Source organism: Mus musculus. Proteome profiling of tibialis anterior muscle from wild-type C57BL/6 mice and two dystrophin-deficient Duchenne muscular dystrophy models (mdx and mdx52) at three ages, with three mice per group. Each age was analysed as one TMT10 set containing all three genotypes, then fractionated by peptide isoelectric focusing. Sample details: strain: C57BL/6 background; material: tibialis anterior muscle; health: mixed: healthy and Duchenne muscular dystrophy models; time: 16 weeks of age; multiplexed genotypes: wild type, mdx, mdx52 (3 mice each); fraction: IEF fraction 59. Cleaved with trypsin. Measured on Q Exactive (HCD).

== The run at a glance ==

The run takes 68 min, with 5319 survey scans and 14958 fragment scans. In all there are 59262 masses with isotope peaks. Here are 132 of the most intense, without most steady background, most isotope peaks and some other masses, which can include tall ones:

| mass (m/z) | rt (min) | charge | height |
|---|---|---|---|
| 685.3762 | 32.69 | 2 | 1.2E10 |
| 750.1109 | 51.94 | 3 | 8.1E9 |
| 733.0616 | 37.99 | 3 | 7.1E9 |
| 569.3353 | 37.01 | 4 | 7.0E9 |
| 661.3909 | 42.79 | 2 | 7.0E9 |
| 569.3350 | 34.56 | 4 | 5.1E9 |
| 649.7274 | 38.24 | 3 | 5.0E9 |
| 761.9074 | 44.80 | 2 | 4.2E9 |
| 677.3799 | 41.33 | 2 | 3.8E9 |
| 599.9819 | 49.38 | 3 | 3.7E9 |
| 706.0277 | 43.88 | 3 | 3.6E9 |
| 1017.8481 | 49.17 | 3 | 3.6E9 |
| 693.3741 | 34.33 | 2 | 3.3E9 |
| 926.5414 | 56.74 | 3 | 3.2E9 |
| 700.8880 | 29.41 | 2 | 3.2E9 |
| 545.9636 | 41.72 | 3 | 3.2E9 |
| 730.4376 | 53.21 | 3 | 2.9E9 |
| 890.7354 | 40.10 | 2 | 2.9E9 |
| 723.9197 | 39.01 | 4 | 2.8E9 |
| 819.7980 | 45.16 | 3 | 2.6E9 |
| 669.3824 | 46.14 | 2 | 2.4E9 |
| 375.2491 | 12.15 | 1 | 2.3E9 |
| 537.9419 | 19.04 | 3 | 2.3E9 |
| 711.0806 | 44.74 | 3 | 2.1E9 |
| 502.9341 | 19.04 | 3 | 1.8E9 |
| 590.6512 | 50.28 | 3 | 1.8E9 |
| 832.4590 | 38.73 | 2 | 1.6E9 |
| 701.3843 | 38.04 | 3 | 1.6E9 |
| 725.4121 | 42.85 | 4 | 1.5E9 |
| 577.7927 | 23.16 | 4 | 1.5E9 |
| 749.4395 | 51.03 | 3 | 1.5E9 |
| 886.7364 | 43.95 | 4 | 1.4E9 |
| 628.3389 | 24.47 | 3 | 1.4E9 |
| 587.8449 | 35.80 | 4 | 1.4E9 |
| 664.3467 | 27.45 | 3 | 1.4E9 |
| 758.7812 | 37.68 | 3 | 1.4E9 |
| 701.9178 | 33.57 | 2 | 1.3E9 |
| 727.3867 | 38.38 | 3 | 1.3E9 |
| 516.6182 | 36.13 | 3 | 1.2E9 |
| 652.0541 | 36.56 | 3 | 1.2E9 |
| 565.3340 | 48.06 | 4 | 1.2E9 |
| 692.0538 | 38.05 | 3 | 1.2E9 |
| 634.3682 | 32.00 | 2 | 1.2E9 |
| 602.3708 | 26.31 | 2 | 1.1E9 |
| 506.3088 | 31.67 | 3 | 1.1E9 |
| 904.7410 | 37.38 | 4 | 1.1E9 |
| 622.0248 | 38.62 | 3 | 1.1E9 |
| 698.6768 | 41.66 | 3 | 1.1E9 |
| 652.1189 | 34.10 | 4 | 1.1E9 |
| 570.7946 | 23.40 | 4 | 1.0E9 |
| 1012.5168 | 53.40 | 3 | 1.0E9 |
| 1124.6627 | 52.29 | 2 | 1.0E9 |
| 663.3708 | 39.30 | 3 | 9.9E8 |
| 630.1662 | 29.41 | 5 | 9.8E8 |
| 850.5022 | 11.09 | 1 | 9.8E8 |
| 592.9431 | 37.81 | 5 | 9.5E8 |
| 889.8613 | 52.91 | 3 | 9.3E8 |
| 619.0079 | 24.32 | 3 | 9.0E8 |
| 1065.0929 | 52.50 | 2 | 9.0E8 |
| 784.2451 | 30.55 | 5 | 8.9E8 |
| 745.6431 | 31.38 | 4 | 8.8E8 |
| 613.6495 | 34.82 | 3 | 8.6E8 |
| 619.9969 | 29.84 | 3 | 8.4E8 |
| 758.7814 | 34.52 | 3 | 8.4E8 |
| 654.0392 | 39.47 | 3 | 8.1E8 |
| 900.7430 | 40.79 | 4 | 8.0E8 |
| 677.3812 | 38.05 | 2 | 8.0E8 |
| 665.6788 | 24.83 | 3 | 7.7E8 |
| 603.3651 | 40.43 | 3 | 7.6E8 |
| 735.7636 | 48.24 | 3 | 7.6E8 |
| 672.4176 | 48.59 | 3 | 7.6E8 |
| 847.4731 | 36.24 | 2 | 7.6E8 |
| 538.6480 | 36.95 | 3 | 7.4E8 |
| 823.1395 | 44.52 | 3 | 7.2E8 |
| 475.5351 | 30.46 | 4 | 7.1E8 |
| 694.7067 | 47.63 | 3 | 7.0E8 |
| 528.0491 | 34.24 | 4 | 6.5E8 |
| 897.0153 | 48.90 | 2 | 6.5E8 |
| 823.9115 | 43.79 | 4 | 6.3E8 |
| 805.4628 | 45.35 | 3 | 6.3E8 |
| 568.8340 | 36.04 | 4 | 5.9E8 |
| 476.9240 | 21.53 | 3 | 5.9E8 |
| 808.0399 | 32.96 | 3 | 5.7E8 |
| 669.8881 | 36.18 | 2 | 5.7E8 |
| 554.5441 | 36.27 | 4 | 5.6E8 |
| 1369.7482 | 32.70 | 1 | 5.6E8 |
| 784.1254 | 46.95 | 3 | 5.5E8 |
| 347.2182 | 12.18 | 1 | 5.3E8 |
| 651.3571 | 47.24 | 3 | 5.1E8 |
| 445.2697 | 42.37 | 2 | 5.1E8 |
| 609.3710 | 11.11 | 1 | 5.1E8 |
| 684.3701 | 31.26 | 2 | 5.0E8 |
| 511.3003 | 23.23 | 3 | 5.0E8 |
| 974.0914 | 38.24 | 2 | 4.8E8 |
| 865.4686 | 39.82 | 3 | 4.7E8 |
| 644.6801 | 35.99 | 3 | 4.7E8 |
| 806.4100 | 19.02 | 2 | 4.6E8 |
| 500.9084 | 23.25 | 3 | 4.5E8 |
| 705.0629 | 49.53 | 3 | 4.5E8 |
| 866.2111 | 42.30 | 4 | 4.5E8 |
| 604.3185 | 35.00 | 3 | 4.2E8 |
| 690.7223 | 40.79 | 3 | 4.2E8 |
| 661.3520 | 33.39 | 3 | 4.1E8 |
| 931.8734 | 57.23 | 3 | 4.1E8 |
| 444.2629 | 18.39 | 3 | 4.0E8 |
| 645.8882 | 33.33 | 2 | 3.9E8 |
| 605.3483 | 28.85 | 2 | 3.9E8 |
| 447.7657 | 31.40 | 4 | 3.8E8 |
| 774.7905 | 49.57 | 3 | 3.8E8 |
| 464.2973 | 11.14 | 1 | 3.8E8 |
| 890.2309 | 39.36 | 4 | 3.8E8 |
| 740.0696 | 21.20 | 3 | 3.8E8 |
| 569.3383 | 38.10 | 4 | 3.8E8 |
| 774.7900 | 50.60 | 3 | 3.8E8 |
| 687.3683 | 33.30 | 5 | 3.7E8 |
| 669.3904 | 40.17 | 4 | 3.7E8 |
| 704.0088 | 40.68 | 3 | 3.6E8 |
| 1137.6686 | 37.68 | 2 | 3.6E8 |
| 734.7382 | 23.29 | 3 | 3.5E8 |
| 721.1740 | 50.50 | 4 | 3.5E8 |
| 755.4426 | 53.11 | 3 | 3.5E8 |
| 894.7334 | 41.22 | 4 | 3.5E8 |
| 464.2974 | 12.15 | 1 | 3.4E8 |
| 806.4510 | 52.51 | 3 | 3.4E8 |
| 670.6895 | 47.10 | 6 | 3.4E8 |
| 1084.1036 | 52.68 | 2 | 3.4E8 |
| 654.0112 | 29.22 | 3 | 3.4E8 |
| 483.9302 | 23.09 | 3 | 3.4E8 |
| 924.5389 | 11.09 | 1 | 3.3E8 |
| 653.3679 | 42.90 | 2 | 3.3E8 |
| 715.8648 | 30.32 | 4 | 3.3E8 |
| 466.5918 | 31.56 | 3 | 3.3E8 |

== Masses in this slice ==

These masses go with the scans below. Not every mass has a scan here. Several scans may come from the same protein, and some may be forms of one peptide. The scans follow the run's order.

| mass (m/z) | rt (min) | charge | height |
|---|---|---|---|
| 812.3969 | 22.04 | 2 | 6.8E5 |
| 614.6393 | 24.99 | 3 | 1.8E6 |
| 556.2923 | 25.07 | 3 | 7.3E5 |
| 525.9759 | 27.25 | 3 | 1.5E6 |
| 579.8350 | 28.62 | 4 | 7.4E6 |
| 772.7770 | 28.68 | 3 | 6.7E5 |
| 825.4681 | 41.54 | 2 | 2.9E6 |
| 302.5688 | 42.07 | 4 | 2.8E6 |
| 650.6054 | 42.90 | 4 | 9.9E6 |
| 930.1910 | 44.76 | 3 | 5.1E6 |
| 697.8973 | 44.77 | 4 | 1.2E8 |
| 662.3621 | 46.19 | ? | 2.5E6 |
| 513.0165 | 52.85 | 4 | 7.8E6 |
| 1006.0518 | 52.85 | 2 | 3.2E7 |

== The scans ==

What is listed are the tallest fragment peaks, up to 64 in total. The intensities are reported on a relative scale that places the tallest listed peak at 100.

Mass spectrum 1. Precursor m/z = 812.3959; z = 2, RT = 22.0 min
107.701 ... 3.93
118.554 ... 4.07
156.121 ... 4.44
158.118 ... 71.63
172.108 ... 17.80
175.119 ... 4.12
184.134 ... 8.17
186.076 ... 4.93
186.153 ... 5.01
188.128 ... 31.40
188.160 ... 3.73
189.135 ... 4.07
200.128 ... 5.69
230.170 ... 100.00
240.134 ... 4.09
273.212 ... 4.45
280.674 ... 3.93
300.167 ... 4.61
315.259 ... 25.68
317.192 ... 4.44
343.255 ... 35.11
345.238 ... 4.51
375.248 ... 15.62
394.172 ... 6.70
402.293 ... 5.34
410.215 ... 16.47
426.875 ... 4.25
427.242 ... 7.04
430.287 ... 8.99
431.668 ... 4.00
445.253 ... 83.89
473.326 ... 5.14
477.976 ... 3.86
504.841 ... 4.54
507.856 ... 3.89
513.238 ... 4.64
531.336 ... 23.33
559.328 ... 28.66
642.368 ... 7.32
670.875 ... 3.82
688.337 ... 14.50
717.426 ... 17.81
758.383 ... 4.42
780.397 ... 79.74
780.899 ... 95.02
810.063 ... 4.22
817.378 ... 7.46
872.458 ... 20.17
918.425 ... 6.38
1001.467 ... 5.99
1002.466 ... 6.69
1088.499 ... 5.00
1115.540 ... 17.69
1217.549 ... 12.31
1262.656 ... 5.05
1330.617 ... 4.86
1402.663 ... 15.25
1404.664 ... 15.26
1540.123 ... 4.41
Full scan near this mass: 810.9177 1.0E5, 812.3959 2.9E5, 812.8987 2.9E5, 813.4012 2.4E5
Peptide call: [TMT6plex]-LSEM[Oxidation]TEQDQQR[Methyl] (probable, 90%)
From: Creatine kinase S-type, mitochondrial (Ckmt2, Q6P8J7)
Interpreted peaks:
172.108: y1-NH3
189.135: y1
230.170: tag ion
300.167: y2-NH3
315.259: a1
317.192: y2
343.255: b1
402.293: a2
427.242: y3-H2O
430.287: b2
445.253: y3
531.336: a3
559.328: b3
642.368: b4-CH4SO
688.337: y5
780.397: parent-CH4SO^2
780.899: parent-CH4SO^2 iso1
817.378: y6
872.458: b6-CH4SO
918.425: y7
1001.467: y8-CH4SO
1002.466: y8-CH4SO iso1
1115.540: b8-CH4SO

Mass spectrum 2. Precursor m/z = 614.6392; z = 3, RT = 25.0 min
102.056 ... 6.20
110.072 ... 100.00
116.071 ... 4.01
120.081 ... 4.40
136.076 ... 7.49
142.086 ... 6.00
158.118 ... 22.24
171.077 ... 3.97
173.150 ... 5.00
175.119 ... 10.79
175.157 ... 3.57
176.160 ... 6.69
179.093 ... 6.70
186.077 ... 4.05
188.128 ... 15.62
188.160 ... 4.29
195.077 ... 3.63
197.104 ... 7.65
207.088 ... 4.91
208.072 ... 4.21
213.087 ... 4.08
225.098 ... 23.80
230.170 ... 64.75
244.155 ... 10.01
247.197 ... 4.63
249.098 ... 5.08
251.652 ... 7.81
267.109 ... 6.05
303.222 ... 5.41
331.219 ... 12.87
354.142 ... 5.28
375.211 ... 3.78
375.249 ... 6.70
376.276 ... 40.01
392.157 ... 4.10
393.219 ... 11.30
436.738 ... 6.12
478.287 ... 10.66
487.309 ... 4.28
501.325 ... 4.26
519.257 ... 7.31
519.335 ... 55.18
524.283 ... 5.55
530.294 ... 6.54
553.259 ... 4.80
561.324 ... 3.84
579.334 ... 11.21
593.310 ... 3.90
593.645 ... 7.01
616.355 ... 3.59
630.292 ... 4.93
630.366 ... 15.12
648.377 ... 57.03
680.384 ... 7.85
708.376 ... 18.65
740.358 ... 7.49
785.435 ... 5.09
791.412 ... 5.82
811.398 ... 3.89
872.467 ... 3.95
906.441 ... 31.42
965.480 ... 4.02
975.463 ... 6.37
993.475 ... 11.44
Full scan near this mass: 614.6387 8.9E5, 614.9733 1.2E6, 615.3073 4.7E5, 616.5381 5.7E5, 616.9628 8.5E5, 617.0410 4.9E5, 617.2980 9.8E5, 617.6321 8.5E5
Peptide call: [TMT6plex]-TFTEM[Oxidation]DSHEE[Methyl]K[TMT6plex] (probable, 90%)
From: Coatomer subunit delta (Arcn1, Q5XJY5)
Interpreted peaks:
102.056: immonium E
110.072: immonium H
120.081: immonium F
197.104: int(SH-CO)
207.088: int(SH-H2O)
225.098: int(SH)
230.170: tag ion
249.098: int(HE-H2O)
267.109: int(HE)
303.222: a1
331.219: b1
354.142: int(SHE)
376.276: y1
393.219: y4^2
436.738: y5^2
478.287: b2
501.325: y2-H2O
519.335: y2
561.324: b3-H2O
579.334: b3
630.366: y3-H2O
648.377: y3
680.384: a4
708.376: b4
785.435: y4
791.412: b5-CH4SO
872.467: y5
906.441: b6-CH4SO
993.475: b7-CH4SO

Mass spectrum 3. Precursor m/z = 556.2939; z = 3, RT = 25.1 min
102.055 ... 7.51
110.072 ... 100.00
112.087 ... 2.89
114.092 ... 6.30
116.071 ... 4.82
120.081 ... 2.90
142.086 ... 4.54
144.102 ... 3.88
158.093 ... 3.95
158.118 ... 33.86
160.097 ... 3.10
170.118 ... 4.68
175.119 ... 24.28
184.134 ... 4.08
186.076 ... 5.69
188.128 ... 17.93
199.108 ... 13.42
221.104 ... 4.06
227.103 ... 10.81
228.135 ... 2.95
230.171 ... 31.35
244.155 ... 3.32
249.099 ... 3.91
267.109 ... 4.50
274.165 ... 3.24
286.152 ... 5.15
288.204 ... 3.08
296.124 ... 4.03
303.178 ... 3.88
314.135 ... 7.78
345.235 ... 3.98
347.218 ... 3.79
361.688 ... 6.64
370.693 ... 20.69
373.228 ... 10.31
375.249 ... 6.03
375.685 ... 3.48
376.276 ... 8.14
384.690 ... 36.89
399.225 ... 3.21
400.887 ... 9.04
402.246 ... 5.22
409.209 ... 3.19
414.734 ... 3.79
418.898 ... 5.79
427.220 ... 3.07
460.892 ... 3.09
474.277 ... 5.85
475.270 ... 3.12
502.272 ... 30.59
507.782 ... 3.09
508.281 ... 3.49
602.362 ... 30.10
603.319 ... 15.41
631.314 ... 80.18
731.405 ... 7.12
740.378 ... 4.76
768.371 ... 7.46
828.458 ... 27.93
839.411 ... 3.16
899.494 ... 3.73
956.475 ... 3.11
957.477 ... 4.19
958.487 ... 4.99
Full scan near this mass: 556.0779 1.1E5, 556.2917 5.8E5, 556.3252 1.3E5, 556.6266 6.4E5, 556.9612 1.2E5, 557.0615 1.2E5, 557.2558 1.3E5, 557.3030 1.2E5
Peptide call: [TMT6plex]-E[Methyl]EEHAPESIVQR (probable, 85%)
From: a variant or close relative of Cardiomyopathy-associated protein 5 (Cmya5, Q70KF4)
Interpreted peaks:
102.055: immonium E
110.072: immonium H
112.087: immonium R-NH3
158.093: y1-NH3
175.119: y1
199.108: int(PE-CO)
227.103: int(PE)
228.135: int(VQ)
230.171: tag ion
249.099: int(EH-H2O)
267.109: int(EH)
286.152: y2-NH3
296.124: int(PES-H2O)
303.178: y2
314.135: int(PES)
345.235: a1
373.228: b1
375.685: b4-H2O^2
384.690: b4^2
402.246: y3
414.734: y7^2
427.220: int(PESI)
474.277: a2
502.272: b2
602.362: y5
603.319: a3
631.314: b3
731.405: y6
740.378: a4
768.371: b4
828.458: y7
839.411: b5
899.494: y8

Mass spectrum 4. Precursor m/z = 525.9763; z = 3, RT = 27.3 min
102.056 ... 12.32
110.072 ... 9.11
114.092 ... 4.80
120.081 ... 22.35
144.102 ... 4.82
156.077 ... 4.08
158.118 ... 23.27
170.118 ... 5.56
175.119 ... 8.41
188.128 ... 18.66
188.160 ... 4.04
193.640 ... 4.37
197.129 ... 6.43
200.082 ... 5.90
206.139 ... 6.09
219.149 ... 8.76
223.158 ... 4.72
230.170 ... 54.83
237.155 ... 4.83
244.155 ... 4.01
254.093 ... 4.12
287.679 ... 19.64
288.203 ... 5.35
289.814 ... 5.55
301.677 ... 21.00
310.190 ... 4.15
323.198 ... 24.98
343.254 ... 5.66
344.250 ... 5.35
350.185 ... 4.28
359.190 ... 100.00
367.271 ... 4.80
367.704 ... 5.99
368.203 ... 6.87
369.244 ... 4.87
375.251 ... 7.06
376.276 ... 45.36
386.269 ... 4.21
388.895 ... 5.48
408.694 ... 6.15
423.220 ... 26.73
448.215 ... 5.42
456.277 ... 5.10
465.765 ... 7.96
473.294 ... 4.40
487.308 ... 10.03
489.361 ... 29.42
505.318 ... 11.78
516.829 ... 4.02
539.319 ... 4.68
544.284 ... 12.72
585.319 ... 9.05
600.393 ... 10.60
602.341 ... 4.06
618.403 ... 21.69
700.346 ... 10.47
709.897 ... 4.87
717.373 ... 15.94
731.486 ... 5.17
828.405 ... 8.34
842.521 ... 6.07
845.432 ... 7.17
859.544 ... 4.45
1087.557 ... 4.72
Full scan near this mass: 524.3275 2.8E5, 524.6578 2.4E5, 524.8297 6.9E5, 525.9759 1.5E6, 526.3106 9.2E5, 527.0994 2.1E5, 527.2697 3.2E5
Peptide call: [TMT6plex]-RSEDQIELK[TMT6plex] (secure, 99%)
From: Regulation of nuclear pre-mRNA domain-containing protein 2 (Rprd2, Q6NXI6)
Interpreted peaks:
102.056: immonium E
193.640: b1^2
230.170: tag ion
237.155: b2^2
301.677: b3^2
350.185: b4-H2O^2
359.190: b4^2
376.276: y1
386.269: b1
423.220: b5^2
456.277: b2-NH3
489.361: y2
544.284: b7^2
585.319: b3-NH3
600.393: y3-H2O
602.341: b3
618.403: y3
700.346: b4-NH3
717.373: b4
731.486: y4
828.405: b5-NH3
842.521: y5-NH3
845.432: b5
859.544: y5
1087.557: b7

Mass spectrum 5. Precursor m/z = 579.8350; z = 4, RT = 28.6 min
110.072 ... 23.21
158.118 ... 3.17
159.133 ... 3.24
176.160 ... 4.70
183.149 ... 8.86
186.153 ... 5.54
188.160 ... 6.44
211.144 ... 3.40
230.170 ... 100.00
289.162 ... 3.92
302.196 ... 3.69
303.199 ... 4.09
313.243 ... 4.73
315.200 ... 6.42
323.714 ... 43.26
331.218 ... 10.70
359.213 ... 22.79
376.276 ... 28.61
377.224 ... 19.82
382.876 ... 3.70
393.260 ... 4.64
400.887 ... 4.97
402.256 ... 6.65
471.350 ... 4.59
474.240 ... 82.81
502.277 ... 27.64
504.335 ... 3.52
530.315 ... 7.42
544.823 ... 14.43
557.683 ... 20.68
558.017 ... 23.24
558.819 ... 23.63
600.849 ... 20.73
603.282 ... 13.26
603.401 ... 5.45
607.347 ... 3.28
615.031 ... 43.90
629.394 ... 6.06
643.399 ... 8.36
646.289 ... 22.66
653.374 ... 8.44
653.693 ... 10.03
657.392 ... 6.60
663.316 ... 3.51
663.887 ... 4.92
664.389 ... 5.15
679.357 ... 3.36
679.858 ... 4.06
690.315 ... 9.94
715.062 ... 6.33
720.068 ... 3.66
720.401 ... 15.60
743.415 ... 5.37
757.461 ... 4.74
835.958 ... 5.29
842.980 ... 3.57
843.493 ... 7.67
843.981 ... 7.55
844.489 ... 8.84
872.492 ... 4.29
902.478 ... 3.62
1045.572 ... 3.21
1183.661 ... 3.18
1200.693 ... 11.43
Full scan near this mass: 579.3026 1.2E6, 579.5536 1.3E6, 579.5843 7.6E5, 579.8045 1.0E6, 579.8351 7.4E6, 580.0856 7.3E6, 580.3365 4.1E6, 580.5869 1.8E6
Peptide call: [TMT6plex]-EN[Deamidated]GDK[TMT6plex]IPITNENRK[TMT6plex] (secure, 99%)
From: Ubiquitin-protein ligase E3A (Ube3a, O08759)
Interpreted peaks:
183.149: int(IP-CO)
211.144: int(IP)
230.170: tag ion
315.200: y3-NH3^2
323.714: y3^2
331.218: a1
359.213: b1
376.276: y1
471.350: int(K[TMT6plex]I)
474.240: b2
502.277: b5^2
530.315: int(GDK[TMT6plex])
557.683: y10^3
558.017: y10^3 iso1
558.819: b6^2
600.849: y8^2
607.347: b7^2
615.031: y12^3
629.394: y3-NH3
643.399: int(GDK[TMT6plex]I)
646.289: b4
653.374: y13^3
657.392: y9^2
663.887: b8^2
664.389: b8^2 iso1
835.958: b11^2
1183.661: y8-NH3
1200.693: y8

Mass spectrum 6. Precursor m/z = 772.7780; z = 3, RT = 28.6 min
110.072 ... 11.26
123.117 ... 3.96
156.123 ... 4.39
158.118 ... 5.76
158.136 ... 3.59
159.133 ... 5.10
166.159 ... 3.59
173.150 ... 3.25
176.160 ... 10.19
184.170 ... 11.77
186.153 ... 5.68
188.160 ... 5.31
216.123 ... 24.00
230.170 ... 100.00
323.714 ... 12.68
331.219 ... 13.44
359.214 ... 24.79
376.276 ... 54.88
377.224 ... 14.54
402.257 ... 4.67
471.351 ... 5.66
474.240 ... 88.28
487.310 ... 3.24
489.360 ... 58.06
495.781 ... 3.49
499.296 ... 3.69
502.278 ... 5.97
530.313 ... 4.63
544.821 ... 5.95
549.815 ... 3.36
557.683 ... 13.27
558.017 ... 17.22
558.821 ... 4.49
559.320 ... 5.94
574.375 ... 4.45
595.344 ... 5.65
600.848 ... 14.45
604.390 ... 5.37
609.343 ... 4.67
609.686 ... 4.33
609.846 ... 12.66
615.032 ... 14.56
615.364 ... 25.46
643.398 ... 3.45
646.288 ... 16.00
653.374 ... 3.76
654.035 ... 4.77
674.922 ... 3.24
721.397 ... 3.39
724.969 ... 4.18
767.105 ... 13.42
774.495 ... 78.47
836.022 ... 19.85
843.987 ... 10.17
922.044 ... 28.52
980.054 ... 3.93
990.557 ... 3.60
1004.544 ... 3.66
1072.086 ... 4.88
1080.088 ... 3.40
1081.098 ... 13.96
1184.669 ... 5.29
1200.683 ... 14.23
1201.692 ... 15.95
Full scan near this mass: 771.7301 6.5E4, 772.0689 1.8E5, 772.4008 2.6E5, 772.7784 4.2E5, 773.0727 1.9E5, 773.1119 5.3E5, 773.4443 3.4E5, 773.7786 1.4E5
Same neutral mass as scan 5, in a different charge state and at about the same time. The peaks in common include scan 5's b5^2, b6^2, y1, y3^2, y8, y8^2, y12^3 and y13^3.
Peptide call: [TMT6plex]-EN[Deamidated]GDK[TMT6plex]IPITNENRK[TMT6plex] (secure, 99%)
From: Ubiquitin-protein ligase E3A (Ube3a, O08759)
Interpreted peaks:
230.170: tag ion
323.714: y3^2
331.219: a1
359.214: b1
376.276: y1
474.240: b2
495.781: y6^2
502.278: b5^2
530.313: int(GDK[TMT6plex])
549.815: b6-H2O^2
558.821: b6^2
559.320: b6^2 iso1
600.848: y8^2
615.032: y12^3
615.364: y12^3 iso1
643.398: int(GDK[TMT6plex]I)
646.288: b4
653.374: y13^3
767.105: parent-NH3^3
836.022: y10^2
922.044: y12^2
990.557: y6
1200.683: y8
1201.692: y8 iso1

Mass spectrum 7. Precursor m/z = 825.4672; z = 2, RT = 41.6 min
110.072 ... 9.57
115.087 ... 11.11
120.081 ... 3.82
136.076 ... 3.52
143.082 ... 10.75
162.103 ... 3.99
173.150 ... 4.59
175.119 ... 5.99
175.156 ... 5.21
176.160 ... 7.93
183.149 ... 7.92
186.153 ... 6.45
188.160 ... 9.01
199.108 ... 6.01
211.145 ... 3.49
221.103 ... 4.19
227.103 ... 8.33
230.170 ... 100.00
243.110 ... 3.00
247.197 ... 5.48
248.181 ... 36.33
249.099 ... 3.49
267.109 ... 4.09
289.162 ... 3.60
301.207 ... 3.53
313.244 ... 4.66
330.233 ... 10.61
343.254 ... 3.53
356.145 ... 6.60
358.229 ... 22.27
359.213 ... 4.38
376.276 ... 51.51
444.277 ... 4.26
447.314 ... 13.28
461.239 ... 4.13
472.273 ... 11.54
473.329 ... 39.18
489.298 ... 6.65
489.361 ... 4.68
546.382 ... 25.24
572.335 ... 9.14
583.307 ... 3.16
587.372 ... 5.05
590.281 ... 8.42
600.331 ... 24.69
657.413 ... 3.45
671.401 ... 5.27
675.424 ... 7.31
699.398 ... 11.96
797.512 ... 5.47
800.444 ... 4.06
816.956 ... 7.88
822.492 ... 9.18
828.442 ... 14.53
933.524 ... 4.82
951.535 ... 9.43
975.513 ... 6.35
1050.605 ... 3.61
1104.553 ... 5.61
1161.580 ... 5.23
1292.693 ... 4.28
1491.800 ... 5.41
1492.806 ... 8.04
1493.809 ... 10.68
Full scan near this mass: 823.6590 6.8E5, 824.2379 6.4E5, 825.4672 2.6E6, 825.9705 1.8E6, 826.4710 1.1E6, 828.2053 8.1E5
Peptide call: [TMT6plex]-QNQVEFEGLK[TMT6plex] (secure, 99%)
From: Protein bicaudal D homolog 2 (Bicd2, Q921C5)
Interpreted peaks:
120.081: immonium F
230.170: tag ion
330.233: a1
358.229: b1
376.276: y1
444.277: a2
472.273: b2
489.361: y2
546.382: y3
572.335: a3
583.307: b3-NH3
600.331: b3
657.413: y4-H2O
671.401: a4
675.424: y4
699.398: b4
800.444: a5
816.956: parent-NH3^2
822.492: y5
828.442: b5
933.524: y6-H2O
951.535: y6
975.513: b6
1050.605: y7
1104.553: b7
1161.580: b8

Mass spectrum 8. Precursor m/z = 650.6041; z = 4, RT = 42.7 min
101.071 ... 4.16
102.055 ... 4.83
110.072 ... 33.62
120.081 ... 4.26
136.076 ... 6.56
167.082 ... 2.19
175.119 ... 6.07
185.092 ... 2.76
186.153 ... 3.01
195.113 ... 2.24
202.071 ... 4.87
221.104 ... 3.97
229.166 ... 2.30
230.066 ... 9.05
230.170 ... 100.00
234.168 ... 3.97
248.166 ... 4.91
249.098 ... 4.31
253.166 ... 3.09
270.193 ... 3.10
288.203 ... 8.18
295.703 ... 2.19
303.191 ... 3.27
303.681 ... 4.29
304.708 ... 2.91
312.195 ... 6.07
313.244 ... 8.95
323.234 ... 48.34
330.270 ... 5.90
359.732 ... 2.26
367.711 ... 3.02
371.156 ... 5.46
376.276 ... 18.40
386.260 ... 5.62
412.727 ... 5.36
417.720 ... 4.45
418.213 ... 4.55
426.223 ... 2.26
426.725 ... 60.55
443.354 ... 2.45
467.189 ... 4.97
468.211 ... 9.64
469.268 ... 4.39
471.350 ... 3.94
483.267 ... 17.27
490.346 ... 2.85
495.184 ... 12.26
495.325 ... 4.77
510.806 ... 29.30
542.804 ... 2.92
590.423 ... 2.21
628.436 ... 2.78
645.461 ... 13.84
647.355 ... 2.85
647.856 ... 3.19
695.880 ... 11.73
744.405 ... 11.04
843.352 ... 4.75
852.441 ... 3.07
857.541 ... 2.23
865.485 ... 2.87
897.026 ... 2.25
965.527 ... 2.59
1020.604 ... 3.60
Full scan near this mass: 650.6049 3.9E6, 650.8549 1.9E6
Peptide call: [TMT6plex]-EQHK[Succinyl]LFPPSADYPDLRK[TMT6plex] (favoured, 75%)
From: Creatine kinase S-type, mitochondrial (Ckmt2, Q6P8J7), if the peptide is right
Interpreted peaks:
101.071: immonium Q
102.055: immonium E
110.072: immonium H
120.081: immonium F
136.076: immonium Y
167.082: int(PS-H2O)
185.092: int(PS)
195.113: int(PP)
230.170: tag ion
270.193: int(LR)
323.234: y3^2
371.156: int(PSAD)
376.276: y1
417.720: b4-H2O^2
418.213: b4-NH3^2
426.725: b4^2
468.211: int(PPSAD)
483.267: b5^2
510.806: y6^2
628.436: y3-NH3
645.461: y3
647.355: y9^2
647.856: y9^2 iso1
695.880: y10^2
744.405: y11^2
852.441: b4
857.541: y5
865.485: y13-H2O^2
965.527: b5
1020.604: y6

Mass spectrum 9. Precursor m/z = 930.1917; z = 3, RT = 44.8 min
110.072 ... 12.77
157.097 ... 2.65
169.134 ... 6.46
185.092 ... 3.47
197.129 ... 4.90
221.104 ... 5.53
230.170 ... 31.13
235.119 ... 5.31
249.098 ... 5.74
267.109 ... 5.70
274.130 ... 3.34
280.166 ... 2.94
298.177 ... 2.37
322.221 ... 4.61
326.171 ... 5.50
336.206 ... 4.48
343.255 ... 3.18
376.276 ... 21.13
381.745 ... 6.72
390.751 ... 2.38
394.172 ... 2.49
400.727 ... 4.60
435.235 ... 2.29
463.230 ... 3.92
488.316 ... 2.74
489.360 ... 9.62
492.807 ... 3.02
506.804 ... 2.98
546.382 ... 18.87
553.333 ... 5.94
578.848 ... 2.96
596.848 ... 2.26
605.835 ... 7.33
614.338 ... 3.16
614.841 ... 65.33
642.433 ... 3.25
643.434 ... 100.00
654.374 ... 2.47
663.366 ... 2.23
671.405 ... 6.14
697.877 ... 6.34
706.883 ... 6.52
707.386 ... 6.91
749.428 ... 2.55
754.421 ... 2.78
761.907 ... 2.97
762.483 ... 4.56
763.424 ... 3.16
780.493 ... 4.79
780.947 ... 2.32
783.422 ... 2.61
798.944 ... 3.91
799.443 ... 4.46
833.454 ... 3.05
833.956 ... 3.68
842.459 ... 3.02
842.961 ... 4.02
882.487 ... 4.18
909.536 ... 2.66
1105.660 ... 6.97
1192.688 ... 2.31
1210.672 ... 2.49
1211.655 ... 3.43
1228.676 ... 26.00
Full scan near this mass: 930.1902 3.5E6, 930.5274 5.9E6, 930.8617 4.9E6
Peptide call: [TMT6plex]-LGRDEVLTDPSLASPVEHPGLK[TMT6plex] (secure, 99%)
From: Cardiomyopathy-associated protein 5 (Cmya5, Q70KF4)
Interpreted peaks:
110.072: immonium H
157.097: int(PS-CO)
169.134: int(PV-CO)
185.092: int(PS)
197.129: int(PV)
230.170: tag ion
235.119: int(HP)
249.098: int(EH-H2O)
267.109: int(EH)
280.166: int(PSL-H2O)
298.177: int(PSL)
322.221: y4^2
326.171: int(PVE)
336.206: b4^2
343.255: b1
376.276: y1
390.751: y5^2
400.727: b5^2
463.230: int(PVEH)
489.360: y2
506.804: b7^2
546.382: y3
553.333: y8^2
596.848: y9^2
605.835: b9-H2O^2
614.841: b9^2
643.434: y4
654.374: b4-NH3
663.366: b10^2
671.405: b4
697.877: b11-H2O^2
706.883: b11^2
707.386: b11^2 iso1
754.421: b12-H2O^2
763.424: b12^2
780.493: y5
780.947: y13^2
783.422: b5-NH3
798.944: b13^2
799.443: b13^2 iso1
833.454: b14-H2O^2
833.956: b14-H2O^2 iso1
842.459: b14^2
842.961: b14^2 iso1
882.487: b6-NH3
909.536: y6
1105.660: y8
1192.688: y9
1210.672: b9-H2O
1211.655: b9-NH3
1228.676: b9

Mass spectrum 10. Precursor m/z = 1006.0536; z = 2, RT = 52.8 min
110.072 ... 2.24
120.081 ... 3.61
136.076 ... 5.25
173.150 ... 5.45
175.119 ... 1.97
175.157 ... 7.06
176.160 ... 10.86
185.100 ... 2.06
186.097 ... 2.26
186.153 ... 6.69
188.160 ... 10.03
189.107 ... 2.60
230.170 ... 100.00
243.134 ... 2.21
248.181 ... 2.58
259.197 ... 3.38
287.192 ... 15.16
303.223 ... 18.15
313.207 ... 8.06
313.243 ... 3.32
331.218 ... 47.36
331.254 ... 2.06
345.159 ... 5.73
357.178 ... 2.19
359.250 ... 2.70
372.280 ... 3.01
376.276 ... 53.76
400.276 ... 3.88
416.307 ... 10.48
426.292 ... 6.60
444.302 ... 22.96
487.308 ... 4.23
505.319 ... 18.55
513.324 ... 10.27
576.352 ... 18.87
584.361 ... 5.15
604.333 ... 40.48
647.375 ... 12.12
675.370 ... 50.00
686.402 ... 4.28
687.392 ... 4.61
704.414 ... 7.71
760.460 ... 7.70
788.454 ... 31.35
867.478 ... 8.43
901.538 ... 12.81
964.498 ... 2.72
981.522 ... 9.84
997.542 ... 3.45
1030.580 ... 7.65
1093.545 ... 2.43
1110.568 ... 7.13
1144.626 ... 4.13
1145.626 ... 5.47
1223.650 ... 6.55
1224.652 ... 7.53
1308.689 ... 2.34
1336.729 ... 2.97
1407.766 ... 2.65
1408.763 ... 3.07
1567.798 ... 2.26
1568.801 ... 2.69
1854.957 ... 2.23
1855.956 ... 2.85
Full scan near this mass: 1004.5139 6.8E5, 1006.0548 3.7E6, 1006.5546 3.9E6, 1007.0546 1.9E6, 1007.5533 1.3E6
Peptide call: [TMT6plex]-TIC[Carbamidomethyl]AILENYQAEK[TMT6plex] (secure, 99%)
From: Serine--tRNA ligase, cytoplasmic (Sars1, P26638)
Interpreted peaks:
136.076: immonium Y
230.170: tag ion
243.134: int(LE)
303.223: a1
331.218: b1
345.159: int(IC[Carbamidomethyl]A)
357.178: int(LEN)
359.250: y1-NH3
376.276: y1
416.307: a2
426.292: b2-H2O
444.302: b2
487.308: y2-H2O
505.319: y2
576.352: y3
604.333: b3
647.375: a4
675.370: b4
686.402: y4-H2O
687.392: y4-NH3
704.414: y4
760.460: a5
788.454: b5
867.478: y5
901.538: b6
964.498: y6-NH3
981.522: y6
997.542: parent-NH3^2
1030.580: b7
1093.545: y7-NH3
1110.568: y7
1144.626: b8
1145.626: b8 iso1
1223.650: y8
1224.652: y8 iso1
1336.729: y9
1407.766: y10
1408.763: y10 iso1
1567.798: y11
1568.801: y11 iso1

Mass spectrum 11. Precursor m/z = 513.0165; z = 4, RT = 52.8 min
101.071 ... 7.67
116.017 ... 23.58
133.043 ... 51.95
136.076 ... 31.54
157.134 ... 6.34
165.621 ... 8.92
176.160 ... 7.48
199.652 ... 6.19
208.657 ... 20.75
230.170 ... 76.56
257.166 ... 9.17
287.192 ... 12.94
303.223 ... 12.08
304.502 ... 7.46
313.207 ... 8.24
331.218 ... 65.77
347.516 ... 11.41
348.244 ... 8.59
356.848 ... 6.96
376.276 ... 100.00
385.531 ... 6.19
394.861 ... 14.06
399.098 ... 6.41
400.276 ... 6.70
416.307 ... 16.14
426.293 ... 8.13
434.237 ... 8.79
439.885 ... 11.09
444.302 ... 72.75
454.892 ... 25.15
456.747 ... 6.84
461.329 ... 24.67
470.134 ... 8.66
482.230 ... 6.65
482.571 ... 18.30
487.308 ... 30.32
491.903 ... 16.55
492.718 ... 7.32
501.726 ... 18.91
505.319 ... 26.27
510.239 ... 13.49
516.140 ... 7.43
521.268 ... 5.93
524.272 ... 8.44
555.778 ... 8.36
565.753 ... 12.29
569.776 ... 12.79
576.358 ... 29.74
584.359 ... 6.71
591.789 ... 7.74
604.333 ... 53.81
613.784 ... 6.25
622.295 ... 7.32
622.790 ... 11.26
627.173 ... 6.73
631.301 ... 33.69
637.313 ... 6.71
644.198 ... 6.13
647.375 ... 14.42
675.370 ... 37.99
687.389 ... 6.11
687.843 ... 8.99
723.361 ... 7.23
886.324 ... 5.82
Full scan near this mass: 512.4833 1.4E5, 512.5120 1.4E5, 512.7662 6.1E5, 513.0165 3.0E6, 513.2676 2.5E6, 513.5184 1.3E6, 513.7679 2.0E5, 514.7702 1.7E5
Compared with scan 10, the neutral mass is about 37.94 Da heavier. Shared peaks include scan 10's b1, b2, b3, b4, y1, y2 and y3.
Peptide call: [TMT6plex]-TIC[Carbamidomethyl]AILENYQAEK[TMT6plex] and a calcium ion in place of two protons (+37.947 Da), position not fixed by the fragments (probable, 90%)
From: Serine--tRNA ligase, cytoplasmic (Sars1, P26638)
Interpreted peaks:
101.071: immonium Q
133.043: immonium C(cam)
136.076: immonium Y
230.170: tag ion
303.223: a1
331.218: b1
376.276: y1
416.307: a2
426.293: b2-H2O
444.302: b2
487.308: y2-H2O
505.319: y2
565.753: y7-H2O^2
576.358: y3
604.333: b3
622.295: y8-H2O^2
622.790: y8-NH3^2
631.301: y8^2
647.375: a4
675.370: b4
687.389: y4-NH3
687.843: y9^2
723.361: y10^2

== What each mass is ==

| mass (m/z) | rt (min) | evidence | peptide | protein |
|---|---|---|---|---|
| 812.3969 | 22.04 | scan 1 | [TMT6plex]-LSEM[Oxidation]TEQDQQR[Methyl] | Ckmt2 |
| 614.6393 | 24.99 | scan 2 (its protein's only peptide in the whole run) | [TMT6plex]-TFTEM[Oxidation]DSHEE[Methyl]K[TMT6plex] | Arcn1 (rests on one peptide) |
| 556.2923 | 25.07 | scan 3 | [TMT6plex]-E[Methyl]EEHAPESIVQR | a variant or close relative of Cmya5 |
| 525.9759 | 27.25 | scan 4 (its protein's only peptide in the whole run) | [TMT6plex]-RSEDQIELK[TMT6plex] | Rprd2 (rests on one peptide) |
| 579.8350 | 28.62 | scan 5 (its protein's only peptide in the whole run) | [TMT6plex]-EN[Deamidated]GDK[TMT6plex]IPITNENRK[TMT6plex] | Ube3a (rests on one peptide) |
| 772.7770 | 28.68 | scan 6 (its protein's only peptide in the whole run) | [TMT6plex]-EN[Deamidated]GDK[TMT6plex]IPITNENRK[TMT6plex] | Ube3a (rests on one peptide) |
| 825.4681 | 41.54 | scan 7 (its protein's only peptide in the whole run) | [TMT6plex]-QNQVEFEGLK[TMT6plex] | Bicd2 (rests on one peptide) |
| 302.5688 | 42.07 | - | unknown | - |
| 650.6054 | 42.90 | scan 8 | [TMT6plex]-EQHK[Succinyl]LFPPSADYPDLRK[TMT6plex] (uncertain) | Ckmt2, if the peptide is right |
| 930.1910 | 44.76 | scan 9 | [TMT6plex]-LGRDEVLTDPSLASPVEHPGLK[TMT6plex] | Cmya5 |
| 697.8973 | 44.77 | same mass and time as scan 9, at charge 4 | [TMT6plex]-LGRDEVLTDPSLASPVEHPGLK[TMT6plex] | Cmya5 |
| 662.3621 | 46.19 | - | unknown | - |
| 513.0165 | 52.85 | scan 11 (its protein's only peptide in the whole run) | [TMT6plex]-TIC[Carbamidomethyl]AILENYQAEK[TMT6plex] plus a calcium ion in place of two protons (+37.947 Da), site not determined | Sars1 (rests on one peptide) |
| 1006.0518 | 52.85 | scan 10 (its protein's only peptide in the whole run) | [TMT6plex]-TIC[Carbamidomethyl]AILENYQAEK[TMT6plex] | Sars1 (rests on one peptide) |

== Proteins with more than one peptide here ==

- Scans 3 and 9: 2 peptides of Cardiomyopathy-associated protein 5 (Cmya5, Q70KF4) or of its close relatives.